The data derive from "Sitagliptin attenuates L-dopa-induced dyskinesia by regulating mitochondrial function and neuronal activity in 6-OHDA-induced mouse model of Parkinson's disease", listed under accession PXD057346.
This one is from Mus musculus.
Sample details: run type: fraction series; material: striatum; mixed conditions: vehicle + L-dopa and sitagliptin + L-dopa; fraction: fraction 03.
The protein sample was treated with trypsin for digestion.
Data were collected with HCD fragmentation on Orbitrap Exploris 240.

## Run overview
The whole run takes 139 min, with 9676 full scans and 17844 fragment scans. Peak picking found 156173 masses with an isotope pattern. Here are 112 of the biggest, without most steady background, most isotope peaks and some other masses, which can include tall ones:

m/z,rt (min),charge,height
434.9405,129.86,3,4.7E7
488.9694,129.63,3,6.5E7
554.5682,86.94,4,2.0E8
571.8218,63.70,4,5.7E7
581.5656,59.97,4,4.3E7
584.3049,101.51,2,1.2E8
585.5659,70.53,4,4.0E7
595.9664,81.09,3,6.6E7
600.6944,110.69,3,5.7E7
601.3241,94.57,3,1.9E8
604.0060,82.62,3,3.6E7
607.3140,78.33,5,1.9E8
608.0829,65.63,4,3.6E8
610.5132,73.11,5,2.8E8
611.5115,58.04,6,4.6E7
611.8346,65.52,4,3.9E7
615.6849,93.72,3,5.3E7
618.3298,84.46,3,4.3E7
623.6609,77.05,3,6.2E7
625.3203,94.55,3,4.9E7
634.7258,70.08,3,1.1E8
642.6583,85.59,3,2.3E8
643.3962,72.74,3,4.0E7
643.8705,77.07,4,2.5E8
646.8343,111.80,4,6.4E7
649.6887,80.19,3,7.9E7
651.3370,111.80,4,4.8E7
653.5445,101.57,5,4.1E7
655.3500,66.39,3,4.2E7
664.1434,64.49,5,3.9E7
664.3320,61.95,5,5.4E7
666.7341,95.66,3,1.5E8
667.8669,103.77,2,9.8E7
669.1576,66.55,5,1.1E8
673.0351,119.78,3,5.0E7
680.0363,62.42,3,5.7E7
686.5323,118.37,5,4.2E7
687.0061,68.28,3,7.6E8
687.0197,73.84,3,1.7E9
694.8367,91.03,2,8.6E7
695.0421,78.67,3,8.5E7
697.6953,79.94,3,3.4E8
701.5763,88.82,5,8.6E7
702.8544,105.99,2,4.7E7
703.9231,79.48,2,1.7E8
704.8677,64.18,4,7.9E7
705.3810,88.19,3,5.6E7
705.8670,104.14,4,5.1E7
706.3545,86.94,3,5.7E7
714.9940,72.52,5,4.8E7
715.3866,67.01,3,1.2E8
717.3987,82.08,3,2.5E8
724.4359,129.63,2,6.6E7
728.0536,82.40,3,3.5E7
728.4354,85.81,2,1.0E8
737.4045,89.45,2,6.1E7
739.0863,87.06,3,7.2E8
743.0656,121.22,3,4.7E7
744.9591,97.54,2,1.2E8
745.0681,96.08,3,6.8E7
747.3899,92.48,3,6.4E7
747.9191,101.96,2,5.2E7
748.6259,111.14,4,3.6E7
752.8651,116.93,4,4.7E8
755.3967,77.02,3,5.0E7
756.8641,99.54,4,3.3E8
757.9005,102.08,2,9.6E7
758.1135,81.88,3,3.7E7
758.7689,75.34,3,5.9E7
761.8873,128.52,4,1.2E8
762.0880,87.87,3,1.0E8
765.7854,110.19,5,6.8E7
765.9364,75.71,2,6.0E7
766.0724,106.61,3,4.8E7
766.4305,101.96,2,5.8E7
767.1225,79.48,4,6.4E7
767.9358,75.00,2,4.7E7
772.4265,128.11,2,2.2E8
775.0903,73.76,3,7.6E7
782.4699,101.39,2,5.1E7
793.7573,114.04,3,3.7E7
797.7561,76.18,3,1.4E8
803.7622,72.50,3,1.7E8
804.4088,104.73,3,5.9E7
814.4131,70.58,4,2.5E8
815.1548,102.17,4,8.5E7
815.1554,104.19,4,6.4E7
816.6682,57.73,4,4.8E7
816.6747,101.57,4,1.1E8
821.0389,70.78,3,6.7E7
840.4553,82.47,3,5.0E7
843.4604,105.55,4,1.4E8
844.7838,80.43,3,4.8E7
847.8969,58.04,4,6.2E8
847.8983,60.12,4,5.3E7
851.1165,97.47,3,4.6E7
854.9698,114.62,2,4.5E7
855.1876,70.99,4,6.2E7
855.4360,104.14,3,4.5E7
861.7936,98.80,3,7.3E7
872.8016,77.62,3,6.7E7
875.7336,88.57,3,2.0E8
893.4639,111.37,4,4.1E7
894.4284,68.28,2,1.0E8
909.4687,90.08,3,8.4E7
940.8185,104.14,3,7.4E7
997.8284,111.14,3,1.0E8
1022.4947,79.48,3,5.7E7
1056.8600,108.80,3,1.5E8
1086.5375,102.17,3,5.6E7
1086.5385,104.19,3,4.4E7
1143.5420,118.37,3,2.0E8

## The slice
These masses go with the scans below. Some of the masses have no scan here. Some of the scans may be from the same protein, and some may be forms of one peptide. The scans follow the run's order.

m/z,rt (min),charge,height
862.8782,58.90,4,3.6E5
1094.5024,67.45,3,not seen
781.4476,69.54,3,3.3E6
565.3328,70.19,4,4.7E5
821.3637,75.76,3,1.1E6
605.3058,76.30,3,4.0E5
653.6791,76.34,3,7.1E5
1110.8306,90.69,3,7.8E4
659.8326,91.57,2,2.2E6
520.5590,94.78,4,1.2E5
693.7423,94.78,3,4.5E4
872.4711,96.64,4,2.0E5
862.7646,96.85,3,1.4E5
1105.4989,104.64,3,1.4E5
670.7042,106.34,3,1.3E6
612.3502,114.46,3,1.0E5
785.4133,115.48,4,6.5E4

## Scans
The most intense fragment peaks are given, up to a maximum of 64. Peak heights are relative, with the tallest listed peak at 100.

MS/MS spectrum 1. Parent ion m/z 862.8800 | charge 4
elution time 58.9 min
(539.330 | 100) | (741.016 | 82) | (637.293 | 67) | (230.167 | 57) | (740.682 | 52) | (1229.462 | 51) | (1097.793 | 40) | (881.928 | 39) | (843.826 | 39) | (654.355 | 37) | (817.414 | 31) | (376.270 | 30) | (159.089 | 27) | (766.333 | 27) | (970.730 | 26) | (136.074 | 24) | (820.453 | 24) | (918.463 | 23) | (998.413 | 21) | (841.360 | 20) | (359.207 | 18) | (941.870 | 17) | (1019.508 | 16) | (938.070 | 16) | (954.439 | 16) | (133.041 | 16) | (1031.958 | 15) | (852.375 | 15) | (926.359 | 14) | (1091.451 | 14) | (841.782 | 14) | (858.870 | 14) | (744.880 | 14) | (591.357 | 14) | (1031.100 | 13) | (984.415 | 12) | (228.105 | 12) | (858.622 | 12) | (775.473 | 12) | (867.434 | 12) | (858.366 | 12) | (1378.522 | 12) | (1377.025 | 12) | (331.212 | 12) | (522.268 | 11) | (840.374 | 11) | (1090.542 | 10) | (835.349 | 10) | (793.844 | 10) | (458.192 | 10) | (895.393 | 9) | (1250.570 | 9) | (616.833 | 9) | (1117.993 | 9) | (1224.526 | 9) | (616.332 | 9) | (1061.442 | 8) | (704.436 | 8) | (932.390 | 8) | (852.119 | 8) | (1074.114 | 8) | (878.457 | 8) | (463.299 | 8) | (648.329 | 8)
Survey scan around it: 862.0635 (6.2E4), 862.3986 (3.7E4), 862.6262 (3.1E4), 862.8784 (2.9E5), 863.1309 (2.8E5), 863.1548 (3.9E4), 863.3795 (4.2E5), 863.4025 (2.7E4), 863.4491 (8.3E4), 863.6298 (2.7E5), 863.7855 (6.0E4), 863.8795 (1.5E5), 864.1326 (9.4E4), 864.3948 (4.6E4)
Fragment annotation: 376.27 is y1 +K(tmt), 539.33 is y2 +Y, 654.36 is y3 +D, 817.41 is y4 +Y, 918.46 is y5 +T, 1019.51 is y6 +T, 1090.54 is y7 +A, 1250.57 is y8 +C(cam), 881.93 is y12^2, 740.68 is y16^3, 938.07 is y21^3, 359.21 is b1 +(tmt)-E, 522.27 is b2 +Y, 637.29 is b3 +D, 766.33 is b4 +E, 926.36 is b5 +C(cam), 1229.46 is b8 +TSD, 843.83 is b12^2, 932.39 is b21^3, 970.73 is b22^3 +D, 941.87 is b14-NH3^2, 998.41 is b15-NH3^2, 1091.45 is b16-NH3^2, 331.21 is a1, 858.62 is prec-NH3^4, 458.19 is int DGRE, 133.04 is imm(C(cam)), 136.07 is imm(Y), 159.09 is imm(W), 230.17 is tag ion, 741.02 is y16^3 iso1, 858.87 is prec-NH3^4 iso1
Candidate: (tmt)-EYDEC(cam)TSDGREDGRLWC(cam)ATTYDYK(tmt) (confident)

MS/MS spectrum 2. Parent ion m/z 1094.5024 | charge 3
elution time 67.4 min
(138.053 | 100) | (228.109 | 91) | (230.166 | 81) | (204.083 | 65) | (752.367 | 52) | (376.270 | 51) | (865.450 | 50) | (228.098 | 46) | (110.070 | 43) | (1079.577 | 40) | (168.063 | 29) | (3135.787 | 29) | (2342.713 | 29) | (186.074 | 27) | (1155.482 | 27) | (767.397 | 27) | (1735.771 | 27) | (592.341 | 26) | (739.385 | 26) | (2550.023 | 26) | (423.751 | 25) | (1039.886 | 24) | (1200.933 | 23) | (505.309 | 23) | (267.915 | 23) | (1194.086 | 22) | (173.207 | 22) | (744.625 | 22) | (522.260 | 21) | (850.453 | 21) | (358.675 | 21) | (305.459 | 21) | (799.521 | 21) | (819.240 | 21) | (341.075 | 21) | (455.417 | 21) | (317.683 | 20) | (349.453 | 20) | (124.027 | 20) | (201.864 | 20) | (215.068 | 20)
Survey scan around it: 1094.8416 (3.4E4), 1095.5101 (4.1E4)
Fragment annotation: 376.27 is y1 +K(tmt), 505.31 is y2 +E, 592.34 is y3 +S, 752.37 is y4 +C(cam), 865.45 is y5 +I, 1079.58 is y7 +TI, 850.45 is b5, 110.07 is imm(H), 230.17 is tag ion
Candidate: (tmt)-LVMNYSSSSQEM(ox)GDHQYTIIC(cam)SEK(tmt) (probable) or (tmt)-LVM(ox)NYSSSSQEMGDHQYTIIC(cam)SEK(tmt) (unlikely)

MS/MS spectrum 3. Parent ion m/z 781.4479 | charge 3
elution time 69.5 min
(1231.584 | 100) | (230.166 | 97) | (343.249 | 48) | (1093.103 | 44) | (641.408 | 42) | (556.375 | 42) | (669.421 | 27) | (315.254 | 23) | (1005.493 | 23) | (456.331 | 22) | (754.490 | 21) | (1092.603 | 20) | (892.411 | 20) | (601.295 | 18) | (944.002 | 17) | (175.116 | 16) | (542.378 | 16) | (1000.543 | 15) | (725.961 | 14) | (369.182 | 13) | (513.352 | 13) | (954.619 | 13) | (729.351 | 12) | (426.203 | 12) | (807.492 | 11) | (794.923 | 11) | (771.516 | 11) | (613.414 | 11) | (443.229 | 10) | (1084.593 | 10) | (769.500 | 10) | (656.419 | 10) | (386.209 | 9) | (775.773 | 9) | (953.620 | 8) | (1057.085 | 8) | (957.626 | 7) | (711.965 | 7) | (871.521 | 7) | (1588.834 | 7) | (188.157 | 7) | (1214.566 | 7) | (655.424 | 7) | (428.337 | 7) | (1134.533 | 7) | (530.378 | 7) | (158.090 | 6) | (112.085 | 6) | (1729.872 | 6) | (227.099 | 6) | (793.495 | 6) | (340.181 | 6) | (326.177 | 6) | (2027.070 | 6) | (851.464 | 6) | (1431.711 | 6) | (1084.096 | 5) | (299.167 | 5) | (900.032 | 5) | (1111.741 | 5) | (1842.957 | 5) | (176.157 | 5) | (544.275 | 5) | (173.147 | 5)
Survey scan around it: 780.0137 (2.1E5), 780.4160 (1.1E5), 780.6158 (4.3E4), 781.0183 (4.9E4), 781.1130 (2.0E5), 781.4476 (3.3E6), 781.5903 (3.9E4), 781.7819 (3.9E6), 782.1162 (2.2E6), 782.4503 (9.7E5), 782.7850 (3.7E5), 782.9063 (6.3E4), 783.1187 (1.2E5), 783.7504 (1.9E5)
Fragment annotation: 175.12 is y1 +R, 386.21 is y4 +PGG, 443.23 is y5 +G, 544.28 is y6 +T, 601.30 is y7 +G, 729.35 is y8 +Q, 892.41 is y9 +Y, 1005.49 is y10 +L, 1134.53 is y11 +E, 1231.58 is y12 +P, 1588.83 is y13 +K(tmt), 794.92 is y13^2, 851.46 is y14^2 +I, 944.00 is y16^2 +GQ, 1000.54 is y17^2 +I, 343.25 is b1 +(tmt)-L, 456.33 is b2 +I, 513.35 is b3 +G, 641.41 is b4 +Q, 754.49 is b5 +I, 1111.74 is b6 +K(tmt), 556.38 is b6^2, 669.42 is b8^2 +PE, 725.96 is b9^2 +L, 807.49 is b10^2 +Y, 871.52 is b11^2 +Q, 900.03 is b12^2 +G, 158.09 is y1-NH3, 369.18 is y4-NH3, 426.20 is y5-NH3, 1214.57 is y12-NH3, 315.25 is a1, 428.34 is a2, 613.41 is a4, 775.77 is prec-NH3^3, 227.10 is int PE, 299.17 is int IGQ, 340.18 is int PEL, 656.42 is int GQIK(tmt), 112.09 is imm(R-NH3), 230.17 is tag ion
Candidate: (tmt)-LIGQIK(tmt)PELYQGTGPGGR (confident)

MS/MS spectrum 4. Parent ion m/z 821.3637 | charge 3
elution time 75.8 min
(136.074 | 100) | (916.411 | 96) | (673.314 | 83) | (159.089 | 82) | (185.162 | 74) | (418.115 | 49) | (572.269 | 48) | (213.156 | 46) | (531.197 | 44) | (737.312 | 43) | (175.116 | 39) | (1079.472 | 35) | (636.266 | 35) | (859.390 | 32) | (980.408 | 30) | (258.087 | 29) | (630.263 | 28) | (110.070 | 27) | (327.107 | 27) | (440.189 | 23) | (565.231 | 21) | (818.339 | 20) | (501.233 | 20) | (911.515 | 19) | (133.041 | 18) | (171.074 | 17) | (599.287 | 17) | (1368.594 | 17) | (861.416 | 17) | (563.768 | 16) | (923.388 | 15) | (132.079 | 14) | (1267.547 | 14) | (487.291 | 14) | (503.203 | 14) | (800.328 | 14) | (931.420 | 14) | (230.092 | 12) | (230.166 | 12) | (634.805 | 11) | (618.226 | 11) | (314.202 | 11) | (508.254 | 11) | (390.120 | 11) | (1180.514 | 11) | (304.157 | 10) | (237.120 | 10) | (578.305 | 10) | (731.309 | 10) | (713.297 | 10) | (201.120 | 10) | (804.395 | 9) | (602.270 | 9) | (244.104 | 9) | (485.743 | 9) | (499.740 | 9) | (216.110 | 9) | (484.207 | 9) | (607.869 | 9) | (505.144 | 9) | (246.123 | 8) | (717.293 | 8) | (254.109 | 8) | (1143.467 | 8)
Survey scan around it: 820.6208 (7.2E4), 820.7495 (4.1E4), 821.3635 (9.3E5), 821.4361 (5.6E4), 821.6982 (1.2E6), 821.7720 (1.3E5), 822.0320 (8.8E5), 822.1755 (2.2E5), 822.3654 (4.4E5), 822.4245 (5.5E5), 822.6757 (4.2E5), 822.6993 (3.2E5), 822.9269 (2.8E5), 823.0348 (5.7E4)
Fragment annotation: none made
Candidate: none found

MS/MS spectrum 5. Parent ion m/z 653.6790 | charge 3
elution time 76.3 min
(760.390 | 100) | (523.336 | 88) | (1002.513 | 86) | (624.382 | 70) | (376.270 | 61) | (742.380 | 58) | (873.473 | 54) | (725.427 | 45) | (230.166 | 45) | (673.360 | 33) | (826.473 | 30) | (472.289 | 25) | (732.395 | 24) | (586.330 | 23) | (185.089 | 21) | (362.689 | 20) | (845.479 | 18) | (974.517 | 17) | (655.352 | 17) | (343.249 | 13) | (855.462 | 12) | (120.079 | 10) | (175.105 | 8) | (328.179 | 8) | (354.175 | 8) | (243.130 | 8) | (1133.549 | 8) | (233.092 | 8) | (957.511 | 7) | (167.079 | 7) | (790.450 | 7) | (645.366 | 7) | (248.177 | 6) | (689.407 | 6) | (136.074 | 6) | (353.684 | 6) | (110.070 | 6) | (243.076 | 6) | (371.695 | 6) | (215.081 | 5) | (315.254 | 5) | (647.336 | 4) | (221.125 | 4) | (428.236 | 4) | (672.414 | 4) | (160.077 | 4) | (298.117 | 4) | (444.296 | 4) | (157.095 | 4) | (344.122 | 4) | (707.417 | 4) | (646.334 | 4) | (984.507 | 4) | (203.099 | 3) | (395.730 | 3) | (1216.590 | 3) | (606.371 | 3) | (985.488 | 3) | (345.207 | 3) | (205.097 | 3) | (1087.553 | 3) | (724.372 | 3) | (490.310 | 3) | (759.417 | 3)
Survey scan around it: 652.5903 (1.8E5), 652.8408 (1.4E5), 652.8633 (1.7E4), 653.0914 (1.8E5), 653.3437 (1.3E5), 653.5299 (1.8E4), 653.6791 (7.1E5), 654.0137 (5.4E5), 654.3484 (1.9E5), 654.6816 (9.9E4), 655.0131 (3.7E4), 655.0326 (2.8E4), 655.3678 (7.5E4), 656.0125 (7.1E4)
Fragment annotation: 376.27 is y1 +K(tmt), 523.34 is y2 +F, 624.38 is y3 +T, 725.43 is y4 +T, 826.47 is y5 +T, 957.51 is y6 +M, 343.25 is b1 +(tmt)-L, 472.29 is b2 +E, 586.33 is b3 +N, 673.36 is b4 +S, 760.39 is b5 +S, 873.47 is b6 +L, 1002.51 is b7 +E, 1133.55 is b8 +M, 606.37 is y3-H2O, 707.42 is y4-H2O, 655.35 is b4-H2O, 742.38 is b5-H2O, 855.46 is b6-H2O, 984.51 is b7-H2O, 985.49 is b7-NH3, 1216.59 is b9-H2O, 315.25 is a1, 444.30 is a2, 645.37 is a4, 732.40 is a5, 845.48 is a6, 974.52 is a7, 175.11 is int TT-CO, 185.09 is int TT-H2O, 203.10 is int TT, 205.10 is int MT-CO, 215.08 is int MT-H2O, 233.09 is int MT, 243.13 is int LE, 120.08 is imm(F), 230.17 is tag ion
Candidate: (tmt)-LENSSLEMTTTFK(tmt) (confident)

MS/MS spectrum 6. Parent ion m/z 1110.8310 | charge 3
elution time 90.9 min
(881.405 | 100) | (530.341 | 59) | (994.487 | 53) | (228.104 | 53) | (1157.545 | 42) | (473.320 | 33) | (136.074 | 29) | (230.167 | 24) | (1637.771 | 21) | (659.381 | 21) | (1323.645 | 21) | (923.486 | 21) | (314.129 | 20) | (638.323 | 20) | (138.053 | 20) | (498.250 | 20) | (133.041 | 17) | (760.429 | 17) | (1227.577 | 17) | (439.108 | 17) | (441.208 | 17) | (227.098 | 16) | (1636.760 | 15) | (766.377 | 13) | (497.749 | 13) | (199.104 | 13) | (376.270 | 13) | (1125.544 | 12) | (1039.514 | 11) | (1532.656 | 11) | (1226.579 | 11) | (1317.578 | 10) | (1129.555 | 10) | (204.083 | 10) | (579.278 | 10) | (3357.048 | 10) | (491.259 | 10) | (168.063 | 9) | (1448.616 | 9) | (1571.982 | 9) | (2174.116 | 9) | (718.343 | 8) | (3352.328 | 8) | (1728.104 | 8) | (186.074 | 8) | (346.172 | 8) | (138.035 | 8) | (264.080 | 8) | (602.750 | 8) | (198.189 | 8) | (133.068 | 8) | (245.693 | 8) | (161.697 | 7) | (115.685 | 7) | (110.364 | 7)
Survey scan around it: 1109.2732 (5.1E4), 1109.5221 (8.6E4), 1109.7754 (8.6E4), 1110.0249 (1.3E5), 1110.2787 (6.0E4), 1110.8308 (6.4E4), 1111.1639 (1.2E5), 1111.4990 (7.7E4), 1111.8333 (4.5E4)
Fragment annotation: 376.27 is y1 +K(tmt), 473.32 is y2 +P, 530.34 is y3 +G, 659.38 is y4 +E, 760.43 is y5 +T, 923.49 is y6 +Y, 1125.54 is y8 +SD, 1226.58 is y9 +T, 1323.65 is y10 +P, 1636.76 is y13 +PES, 491.26 is b3 +(tmt)-SSS, 638.32 is b4 +F, 766.38 is b5 +Q, 881.41 is b6 +D, 994.49 is b7 +L, 1157.55 is b8 +Y, 1317.58 is b9 +C(cam), 1448.62 is b10 +M, 1129.56 is a8, 199.10 is int PT, 227.10 is int PE, 314.13 is int PES, 439.11 is int C(cam)MM(ox), 133.04 is imm(C(cam)), 136.07 is imm(Y), 230.17 is tag ion, 1227.58 is y9 iso1, 1637.77 is y13 iso1
Candidate: (tmt)-SSSFQDLYC(cam)MM(ox)VPESPTSDYTEGPK(tmt) (probable)

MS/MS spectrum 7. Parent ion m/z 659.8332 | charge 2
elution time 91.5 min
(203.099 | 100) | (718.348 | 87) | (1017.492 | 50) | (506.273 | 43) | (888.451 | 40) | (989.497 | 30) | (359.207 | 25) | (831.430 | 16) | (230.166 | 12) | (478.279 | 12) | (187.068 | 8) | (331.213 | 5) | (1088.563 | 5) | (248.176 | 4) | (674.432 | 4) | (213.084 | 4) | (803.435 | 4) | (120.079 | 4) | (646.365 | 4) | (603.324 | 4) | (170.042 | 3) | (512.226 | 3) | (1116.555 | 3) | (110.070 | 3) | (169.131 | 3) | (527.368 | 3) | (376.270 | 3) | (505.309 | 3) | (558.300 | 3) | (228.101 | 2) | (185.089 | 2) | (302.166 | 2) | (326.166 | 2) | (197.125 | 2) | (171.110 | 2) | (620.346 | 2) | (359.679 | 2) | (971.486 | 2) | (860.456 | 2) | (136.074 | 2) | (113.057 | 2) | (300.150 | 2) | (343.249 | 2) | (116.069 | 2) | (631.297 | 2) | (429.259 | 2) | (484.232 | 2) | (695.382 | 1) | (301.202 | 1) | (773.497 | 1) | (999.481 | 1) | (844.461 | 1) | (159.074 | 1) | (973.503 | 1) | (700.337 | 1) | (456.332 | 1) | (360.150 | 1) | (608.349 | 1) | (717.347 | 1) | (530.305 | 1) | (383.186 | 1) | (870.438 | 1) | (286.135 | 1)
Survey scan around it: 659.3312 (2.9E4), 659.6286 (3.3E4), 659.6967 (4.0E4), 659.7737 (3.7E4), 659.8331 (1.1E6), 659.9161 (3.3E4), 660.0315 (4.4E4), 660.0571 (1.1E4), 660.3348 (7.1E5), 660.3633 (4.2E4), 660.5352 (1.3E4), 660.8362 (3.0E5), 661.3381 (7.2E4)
Fragment annotation: 203.10 is y2 +PS, 302.17 is y3 +V, 359.21 is b1 +(tmt)-E, 506.27 is b2 +F, 603.32 is b3 +P, 718.35 is b4 +D, 831.43 is b5 +L, 888.45 is b6 +G, 1017.49 is b7 +E, 1116.56 is b8 +V, 185.09 is y2-H2O, 700.34 is b4-H2O, 870.44 is b6-H2O, 999.48 is b7-H2O, 331.21 is a1, 478.28 is a2, 803.44 is a5, 860.46 is a6, 989.50 is a7, 1088.56 is a8, 159.07 is int GE-CO, 169.13 is int VP-CO, 171.11 is int LG, 187.07 is int GE, 197.13 is int VP, 213.08 is int PD, 286.14 is int DLG, 300.15 is int LGE, 326.17 is int PDL, 360.15 is int FPD, 383.19 is int PDLG, 512.23 is int PDLGE, 120.08 is imm(F), 230.17 is tag ion
Candidate: (tmt)-EFPDLGEVPS (confident)

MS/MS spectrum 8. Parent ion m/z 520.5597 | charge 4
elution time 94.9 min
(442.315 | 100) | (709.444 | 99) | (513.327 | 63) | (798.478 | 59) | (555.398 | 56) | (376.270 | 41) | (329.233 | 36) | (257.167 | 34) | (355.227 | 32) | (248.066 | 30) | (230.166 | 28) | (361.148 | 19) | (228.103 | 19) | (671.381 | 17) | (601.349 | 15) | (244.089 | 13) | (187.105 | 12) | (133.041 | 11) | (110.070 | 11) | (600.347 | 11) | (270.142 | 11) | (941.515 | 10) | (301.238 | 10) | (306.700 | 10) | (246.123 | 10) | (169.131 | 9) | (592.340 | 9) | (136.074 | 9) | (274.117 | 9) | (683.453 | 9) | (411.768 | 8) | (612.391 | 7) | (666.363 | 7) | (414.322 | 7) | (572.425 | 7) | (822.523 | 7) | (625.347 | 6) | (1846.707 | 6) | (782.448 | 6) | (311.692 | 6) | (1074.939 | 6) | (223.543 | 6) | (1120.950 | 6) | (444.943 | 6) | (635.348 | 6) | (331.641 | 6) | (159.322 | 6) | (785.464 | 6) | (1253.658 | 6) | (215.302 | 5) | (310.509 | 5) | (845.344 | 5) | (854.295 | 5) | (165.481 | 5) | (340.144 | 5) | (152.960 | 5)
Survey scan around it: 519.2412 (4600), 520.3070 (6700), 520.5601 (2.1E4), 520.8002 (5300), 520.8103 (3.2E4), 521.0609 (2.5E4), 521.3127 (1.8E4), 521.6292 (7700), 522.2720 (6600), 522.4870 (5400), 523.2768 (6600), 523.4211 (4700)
Fragment annotation: 376.27 is y1 +K(tmt), 513.33 is y2 +H, 257.17 is y2^2, 612.39 is y3 +V, 306.70 is y3^2, 709.44 is y4 +P, 355.23 is y4^2, 822.52 is y5 +L, 411.77 is y5^2, 329.23 is b1 +(tmt)-V, 442.32 is b2 +I, 555.40 is b3 +I, 683.45 is b4 +Q, 798.48 is b5 +D, 301.24 is a1, 414.32 is a2, 187.11 is int VS, 244.09 is int QD, 246.12 is int C(cam)L-CO, 248.07 is int SC(cam), 274.12 is int C(cam)L, 361.15 is int SC(cam)L, 110.07 is imm(H), 133.04 is imm(C(cam)), 230.17 is tag ion
Candidate: (tmt)-VIIQDVSC(cam)LLPVHK(tmt) (confident)

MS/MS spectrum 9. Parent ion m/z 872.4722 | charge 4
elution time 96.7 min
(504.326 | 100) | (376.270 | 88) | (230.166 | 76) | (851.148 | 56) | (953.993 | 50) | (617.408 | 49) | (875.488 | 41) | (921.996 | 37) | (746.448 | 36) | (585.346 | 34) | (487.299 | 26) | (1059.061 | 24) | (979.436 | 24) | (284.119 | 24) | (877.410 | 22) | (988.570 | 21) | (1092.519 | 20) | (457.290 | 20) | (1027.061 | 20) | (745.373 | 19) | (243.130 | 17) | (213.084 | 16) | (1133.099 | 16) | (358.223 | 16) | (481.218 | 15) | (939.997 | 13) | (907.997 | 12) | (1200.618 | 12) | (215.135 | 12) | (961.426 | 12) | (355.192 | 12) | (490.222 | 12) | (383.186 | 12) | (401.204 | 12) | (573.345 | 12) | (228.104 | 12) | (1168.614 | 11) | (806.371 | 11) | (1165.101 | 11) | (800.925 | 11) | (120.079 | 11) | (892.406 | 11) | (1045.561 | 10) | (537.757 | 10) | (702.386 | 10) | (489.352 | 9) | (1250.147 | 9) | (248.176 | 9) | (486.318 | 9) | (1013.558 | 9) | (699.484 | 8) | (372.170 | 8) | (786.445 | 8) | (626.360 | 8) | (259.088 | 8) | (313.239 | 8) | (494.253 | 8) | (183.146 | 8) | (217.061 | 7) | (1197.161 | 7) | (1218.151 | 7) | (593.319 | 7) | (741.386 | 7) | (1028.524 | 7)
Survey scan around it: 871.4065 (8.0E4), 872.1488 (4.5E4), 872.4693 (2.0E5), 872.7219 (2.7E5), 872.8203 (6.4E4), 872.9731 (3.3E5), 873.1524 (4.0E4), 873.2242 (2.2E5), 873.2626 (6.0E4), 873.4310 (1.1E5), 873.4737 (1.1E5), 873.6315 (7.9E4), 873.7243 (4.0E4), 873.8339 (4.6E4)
Fragment annotation: 376.27 is y1 +K(tmt), 504.33 is y2 +Q, 617.41 is y3 +L, 746.45 is y4 +E, 875.49 is y5 +E, 988.57 is y6 +L, 358.22 is b1 +(tmt)-Q, 457.29 is b2 +V, 585.35 is b3 +Q, 745.37 is b4 +C(cam), 892.41 is b5 +M(ox), 979.44 is b6 +S, 1092.52 is b7 +L, 953.99 is b12^2, 1059.06 is b14^2 +PL, 1165.10 is b16^2 +PD, 1200.62 is b17^2 +A, 1250.15 is b18^2 +V, 486.32 is y2-H2O, 487.30 is y2-NH3, 961.43 is b6-H2O, 1028.52 is b7-CH4SO, 213.08 is int PD, 215.14 is int LE-CO, 243.13 is int LE, 259.09 is int EE, 284.12 is int PDA, 372.17 is int LEE, 383.19 is int PDAV, 494.25 is int PLPDA, 573.35 is int SQK(tmt), 593.32 is int PLPDAV, 702.39 is int ESQK(tmt), 230.17 is tag ion
Candidate: (tmt)-QVQC(cam)M(ox)SLLESQK(tmt)PLPDAVLEELQK(tmt) (confident)
Apparently also in the isolation window: (tmt)-QAFDDAIAELDTLNEDSYK(tmt), 3+, precursor 872.76. Ions: 626.36 is y3, 741.39 is y4, 806.37 is b5, 877.41 is b6

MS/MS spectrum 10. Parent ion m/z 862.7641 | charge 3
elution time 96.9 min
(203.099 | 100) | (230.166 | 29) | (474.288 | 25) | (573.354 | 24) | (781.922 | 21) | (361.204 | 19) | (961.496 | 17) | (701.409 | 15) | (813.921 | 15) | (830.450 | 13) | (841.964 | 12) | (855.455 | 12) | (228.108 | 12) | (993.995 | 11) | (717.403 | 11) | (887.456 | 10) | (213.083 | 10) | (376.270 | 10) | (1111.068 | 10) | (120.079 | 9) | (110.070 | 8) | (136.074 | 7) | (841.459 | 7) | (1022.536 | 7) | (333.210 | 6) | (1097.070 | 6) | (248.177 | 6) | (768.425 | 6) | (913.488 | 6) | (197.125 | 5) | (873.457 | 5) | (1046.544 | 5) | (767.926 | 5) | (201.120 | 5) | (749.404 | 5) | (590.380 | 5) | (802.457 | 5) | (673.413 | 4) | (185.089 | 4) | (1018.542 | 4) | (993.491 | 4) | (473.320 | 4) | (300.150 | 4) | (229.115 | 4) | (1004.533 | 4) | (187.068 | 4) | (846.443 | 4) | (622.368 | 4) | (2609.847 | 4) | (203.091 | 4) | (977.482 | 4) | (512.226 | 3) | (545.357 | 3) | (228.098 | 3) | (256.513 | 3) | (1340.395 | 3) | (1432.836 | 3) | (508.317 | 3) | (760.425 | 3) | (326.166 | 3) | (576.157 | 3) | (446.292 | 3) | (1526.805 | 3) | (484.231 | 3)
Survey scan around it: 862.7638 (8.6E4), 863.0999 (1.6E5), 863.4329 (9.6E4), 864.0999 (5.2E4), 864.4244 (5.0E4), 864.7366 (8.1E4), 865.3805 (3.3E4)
Fragment annotation: 203.10 is y2 +PS, 361.20 is b1 +(tmt)-M, 474.29 is b2 +I, 573.35 is b3 +V, 701.41 is b4 +Q, 830.45 is b5 +E, 977.48 is b6 +M(ox), 749.40 is b8^2 +YK(tmt), 813.92 is b9^2 +E, 887.46 is b10^2 +F, 993.49 is b12^2 +PD, 185.09 is y2-H2O, 913.49 is b6-CH4SO, 333.21 is a1, 446.29 is a2, 545.36 is a3, 673.41 is a4, 802.46 is a5, 187.07 is int GE, 197.13 is int VP, 201.12 is int DL-CO, 213.08 is int PD, 229.12 is int DL, 300.15 is int LGE, 326.17 is int PDL, 512.23 is int PDLGE, 120.08 is imm(F), 136.07 is imm(Y), 230.17 is tag ion
Candidate: (tmt)-MIVQEM(ox)YK(tmt)EFPDLGEVPS (confident)

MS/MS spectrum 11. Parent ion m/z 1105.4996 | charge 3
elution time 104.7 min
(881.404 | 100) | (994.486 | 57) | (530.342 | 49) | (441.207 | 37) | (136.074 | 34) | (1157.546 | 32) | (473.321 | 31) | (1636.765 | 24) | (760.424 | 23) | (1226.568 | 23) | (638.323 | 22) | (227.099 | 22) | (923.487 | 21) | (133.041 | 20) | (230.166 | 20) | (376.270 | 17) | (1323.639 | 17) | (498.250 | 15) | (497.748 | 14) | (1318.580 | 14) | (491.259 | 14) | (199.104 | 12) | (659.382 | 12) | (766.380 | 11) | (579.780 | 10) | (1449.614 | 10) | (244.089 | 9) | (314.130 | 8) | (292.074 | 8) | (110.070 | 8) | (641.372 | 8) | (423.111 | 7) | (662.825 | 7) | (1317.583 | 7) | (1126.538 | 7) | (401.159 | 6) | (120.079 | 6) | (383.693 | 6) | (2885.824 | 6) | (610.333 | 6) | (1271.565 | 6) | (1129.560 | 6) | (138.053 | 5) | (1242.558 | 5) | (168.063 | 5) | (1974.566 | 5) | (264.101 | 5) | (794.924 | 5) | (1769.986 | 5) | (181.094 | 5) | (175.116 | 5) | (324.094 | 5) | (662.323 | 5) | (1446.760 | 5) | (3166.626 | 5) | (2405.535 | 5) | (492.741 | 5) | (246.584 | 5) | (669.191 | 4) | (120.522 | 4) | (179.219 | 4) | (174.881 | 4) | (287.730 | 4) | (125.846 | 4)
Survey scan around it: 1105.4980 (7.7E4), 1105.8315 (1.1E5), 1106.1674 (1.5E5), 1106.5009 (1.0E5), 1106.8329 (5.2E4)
Compared with scan 6, the neutral mass is about 15.99 Da lighter. Shared peaks include scan 6's y1, y2, y3, y4, y5, y6, y10 and y13.
Fragment annotation: 376.27 is y1 +K(tmt), 473.32 is y2 +P, 530.34 is y3 +G, 659.38 is y4 +E, 760.42 is y5 +T, 923.49 is y6 +Y, 1323.64 is y10, 662.32 is y10^2, 1636.77 is y13 +PES, 491.26 is b3 +(tmt)-SSS, 638.32 is b4 +F, 766.38 is b5 +Q, 881.40 is b6 +D, 994.49 is b7 +L, 1157.55 is b8 +Y, 1317.58 is b9 +C(cam), 641.37 is y4-H2O, 610.33 is a4, 1129.56 is a8, 181.09 is int PT-H2O, 199.10 is int PT, 227.10 is int PE, 244.09 is int QD, 292.07 is int C(cam)M, 314.13 is int PES, 324.09 is int YC(cam), 401.16 is int PTSD, 423.11 is int C(cam)MM, 120.08 is imm(F), 133.04 is imm(C(cam)), 136.07 is imm(Y), 230.17 is tag ion, 662.83 is y10^2 iso1
Candidate: (tmt)-SSSFQDLYC(cam)MMVPESPTSDYTEGPK(tmt) (confident)

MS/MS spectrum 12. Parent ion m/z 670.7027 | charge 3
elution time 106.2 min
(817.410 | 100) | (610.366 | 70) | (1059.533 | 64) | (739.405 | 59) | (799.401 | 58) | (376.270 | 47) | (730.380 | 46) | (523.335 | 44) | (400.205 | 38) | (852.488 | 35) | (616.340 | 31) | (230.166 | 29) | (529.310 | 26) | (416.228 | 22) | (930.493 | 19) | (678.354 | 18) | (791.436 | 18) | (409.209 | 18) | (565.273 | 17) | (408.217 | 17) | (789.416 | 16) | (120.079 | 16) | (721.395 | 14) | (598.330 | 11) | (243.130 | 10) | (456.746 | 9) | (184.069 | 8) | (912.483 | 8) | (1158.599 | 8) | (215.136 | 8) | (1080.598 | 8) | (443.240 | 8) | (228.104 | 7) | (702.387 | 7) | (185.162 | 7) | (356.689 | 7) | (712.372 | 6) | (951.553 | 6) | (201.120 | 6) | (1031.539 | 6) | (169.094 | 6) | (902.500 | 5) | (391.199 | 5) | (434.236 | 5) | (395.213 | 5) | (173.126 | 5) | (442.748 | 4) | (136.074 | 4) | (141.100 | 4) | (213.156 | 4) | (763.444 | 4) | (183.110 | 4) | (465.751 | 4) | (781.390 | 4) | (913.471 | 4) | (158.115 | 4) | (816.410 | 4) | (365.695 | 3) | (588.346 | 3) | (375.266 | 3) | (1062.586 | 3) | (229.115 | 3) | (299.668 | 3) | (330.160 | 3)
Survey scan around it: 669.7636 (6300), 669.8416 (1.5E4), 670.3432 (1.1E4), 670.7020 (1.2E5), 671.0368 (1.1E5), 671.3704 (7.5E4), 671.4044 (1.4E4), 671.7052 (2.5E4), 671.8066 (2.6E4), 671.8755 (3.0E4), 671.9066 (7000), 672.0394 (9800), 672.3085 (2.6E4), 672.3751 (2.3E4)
Fragment annotation: 376.27 is y1 +K(tmt), 523.34 is y2 +F, 610.37 is y3 +S, 739.41 is y4 +E, 852.49 is y5 +L, 951.55 is y6 +V, 1080.60 is y7 +E, 416.23 is b2 +(tmt)-AD, 529.31 is b3 +L, 616.34 is b4 +S, 730.38 is b5 +N, 817.41 is b6 +S, 930.49 is b7 +I, 1059.53 is b8 +E, 1158.60 is b9 +V, 721.40 is y4-H2O, 1062.59 is y7-H2O, 789.42 is y12-NH3^2, 598.33 is b4-H2O, 712.37 is b5-H2O, 799.40 is b6-H2O, 912.48 is b7-H2O, 913.47 is b7-NH3, 588.35 is a4, 702.39 is a5, 902.50 is a7, 1031.54 is a8, 173.13 is int LS-CO, 183.11 is int LS-H2O, 185.16 is int VL-CO, 201.12 is int LS, 213.16 is int VL, 215.14 is int IE-CO, 229.12 is int DL, 243.13 is int IE, 330.16 is int SIE, 120.08 is imm(F), 230.17 is tag ion
Candidate: (tmt)-ADLSNSIEVLESFK(tmt) (confident)

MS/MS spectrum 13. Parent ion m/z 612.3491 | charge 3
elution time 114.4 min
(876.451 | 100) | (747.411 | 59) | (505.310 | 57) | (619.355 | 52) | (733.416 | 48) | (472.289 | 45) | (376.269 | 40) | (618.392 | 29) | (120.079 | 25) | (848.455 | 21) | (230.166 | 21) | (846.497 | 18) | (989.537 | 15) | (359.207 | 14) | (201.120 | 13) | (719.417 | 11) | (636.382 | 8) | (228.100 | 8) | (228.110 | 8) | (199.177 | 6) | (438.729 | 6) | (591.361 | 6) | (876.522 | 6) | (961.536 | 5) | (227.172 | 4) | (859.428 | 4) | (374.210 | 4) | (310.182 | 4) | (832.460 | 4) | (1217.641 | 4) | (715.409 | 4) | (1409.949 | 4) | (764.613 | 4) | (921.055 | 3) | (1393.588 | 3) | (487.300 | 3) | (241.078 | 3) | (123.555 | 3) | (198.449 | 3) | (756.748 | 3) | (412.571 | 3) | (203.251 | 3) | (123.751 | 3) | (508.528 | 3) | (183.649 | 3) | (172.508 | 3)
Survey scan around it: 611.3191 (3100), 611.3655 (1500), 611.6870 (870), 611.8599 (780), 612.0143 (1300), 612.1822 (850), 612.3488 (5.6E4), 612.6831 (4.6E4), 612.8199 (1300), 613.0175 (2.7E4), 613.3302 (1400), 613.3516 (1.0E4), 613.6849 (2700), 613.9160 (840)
Fragment annotation: 376.27 is y1 +K(tmt), 505.31 is y2 +E, 618.39 is y3 +L, 733.42 is y4 +N(deam), 846.50 is y5 +L, 359.21 is b1 +(tmt)-E, 472.29 is b2 +L, 619.36 is b3 +F, 747.41 is b4 +Q, 876.45 is b5 +E, 989.54 is b6 +L, 1217.64 is b8 +LN(deam), 487.30 is y2-H2O, 715.41 is y4-H2O, 859.43 is b5-NH3, 591.36 is a3, 719.42 is a4, 848.46 is a5, 961.54 is a6, 199.18 is int LL-CO, 227.17 is int LL, 120.08 is imm(F), 230.17 is tag ion
Candidate: (tmt)-ELFQELLN(deam)LEK(tmt) (confident)

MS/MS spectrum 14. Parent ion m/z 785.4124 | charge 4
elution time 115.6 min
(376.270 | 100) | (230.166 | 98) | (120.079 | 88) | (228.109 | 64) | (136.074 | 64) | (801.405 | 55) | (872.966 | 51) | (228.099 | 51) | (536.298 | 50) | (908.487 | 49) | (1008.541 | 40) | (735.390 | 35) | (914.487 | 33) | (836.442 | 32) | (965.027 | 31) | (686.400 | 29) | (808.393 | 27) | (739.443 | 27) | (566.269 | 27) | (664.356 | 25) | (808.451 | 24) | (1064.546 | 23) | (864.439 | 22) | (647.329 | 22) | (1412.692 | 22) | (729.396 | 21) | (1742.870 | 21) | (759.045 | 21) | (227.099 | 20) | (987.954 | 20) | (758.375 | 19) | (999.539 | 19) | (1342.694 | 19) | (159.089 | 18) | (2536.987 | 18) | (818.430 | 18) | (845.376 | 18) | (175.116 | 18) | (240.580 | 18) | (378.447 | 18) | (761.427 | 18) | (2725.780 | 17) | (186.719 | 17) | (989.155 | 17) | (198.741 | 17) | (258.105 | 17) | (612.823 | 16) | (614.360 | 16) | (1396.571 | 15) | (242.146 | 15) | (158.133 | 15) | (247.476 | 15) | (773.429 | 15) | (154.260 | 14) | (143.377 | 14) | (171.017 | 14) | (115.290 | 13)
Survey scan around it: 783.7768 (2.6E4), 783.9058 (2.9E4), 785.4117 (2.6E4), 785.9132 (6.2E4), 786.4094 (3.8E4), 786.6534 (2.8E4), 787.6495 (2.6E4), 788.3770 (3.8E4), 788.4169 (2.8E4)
Fragment annotation: 376.27 is y1 +K(tmt), 536.30 is y2 +C(cam), 664.36 is y3 +Q, 735.39 is y4 +A, 818.43 is y17^3, 801.41 is b5, 914.49 is b6 +I, 808.45 is b10^2, 872.97 is b11^2 +E, 908.49 is b12^2 +A, 965.03 is b13^2 +I, 1008.54 is b14^2 +S, 647.33 is y3-NH3, 999.54 is b14-H2O^2, 230.17 is tag ion
Candidate: (tmt)-IDVEDILC(cam)K(tmt)AEAISLQM(ox)AQC(cam)K(tmt) (confident)

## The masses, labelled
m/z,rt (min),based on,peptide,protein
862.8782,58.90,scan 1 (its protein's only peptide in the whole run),(tmt)-EYDEC(cam)TSDGREDGRLWC(cam)ATTYDYK(tmt),Sel1l (rests on one peptide)
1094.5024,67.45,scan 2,(tmt)-LVMNYSSSSQEM(ox)GDHQYTIIC(cam)SEK(tmt) (site uncertain),Stxbp5l
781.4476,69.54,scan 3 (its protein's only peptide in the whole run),(tmt)-LIGQIK(tmt)PELYQGTGPGGR,Syt3 (rests on one peptide)
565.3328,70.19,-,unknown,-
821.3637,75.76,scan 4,unknown,-
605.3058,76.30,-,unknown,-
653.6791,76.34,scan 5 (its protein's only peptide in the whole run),(tmt)-LENSSLEMTTTFK(tmt),Thyn1 (rests on one peptide)
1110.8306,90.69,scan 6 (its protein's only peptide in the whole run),(tmt)-SSSFQDLYC(cam)MM(ox)VPESPTSDYTEGPK(tmt),Dagla (rests on one peptide)
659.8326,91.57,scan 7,(tmt)-EFPDLGEVPS,Nckipsd
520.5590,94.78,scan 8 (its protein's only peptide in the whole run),(tmt)-VIIQDVSC(cam)LLPVHK(tmt),Wdr59 (rests on one peptide)
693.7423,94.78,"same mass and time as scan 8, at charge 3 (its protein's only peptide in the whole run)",(tmt)-VIIQDVSC(cam)LLPVHK(tmt),Wdr59 (rests on one peptide)
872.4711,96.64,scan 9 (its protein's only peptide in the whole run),(tmt)-QVQC(cam)M(ox)SLLESQK(tmt)PLPDAVLEELQK(tmt),Skic3 (rests on one peptide)
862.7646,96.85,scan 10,(tmt)-MIVQEM(ox)YK(tmt)EFPDLGEVPS,Nckipsd
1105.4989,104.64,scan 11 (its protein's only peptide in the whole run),(tmt)-SSSFQDLYC(cam)MMVPESPTSDYTEGPK(tmt),Dagla (rests on one peptide)
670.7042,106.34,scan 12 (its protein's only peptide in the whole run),(tmt)-ADLSNSIEVLESFK(tmt),Ints10 (rests on one peptide)
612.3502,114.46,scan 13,(tmt)-ELFQELLN(deam)LEK(tmt),Diras2
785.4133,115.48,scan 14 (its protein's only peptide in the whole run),(tmt)-IDVEDILC(cam)K(tmt)AEAISLQM(ox)AQC(cam)K(tmt),Tbc1d15 (rests on one peptide)

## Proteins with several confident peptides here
- Scans 7 and 10: 2 peptides of NCK-interacting protein with SH3 domain (Nckipsd, Q9ESJ4). These scans cover residues 697-714 of its 714 residues.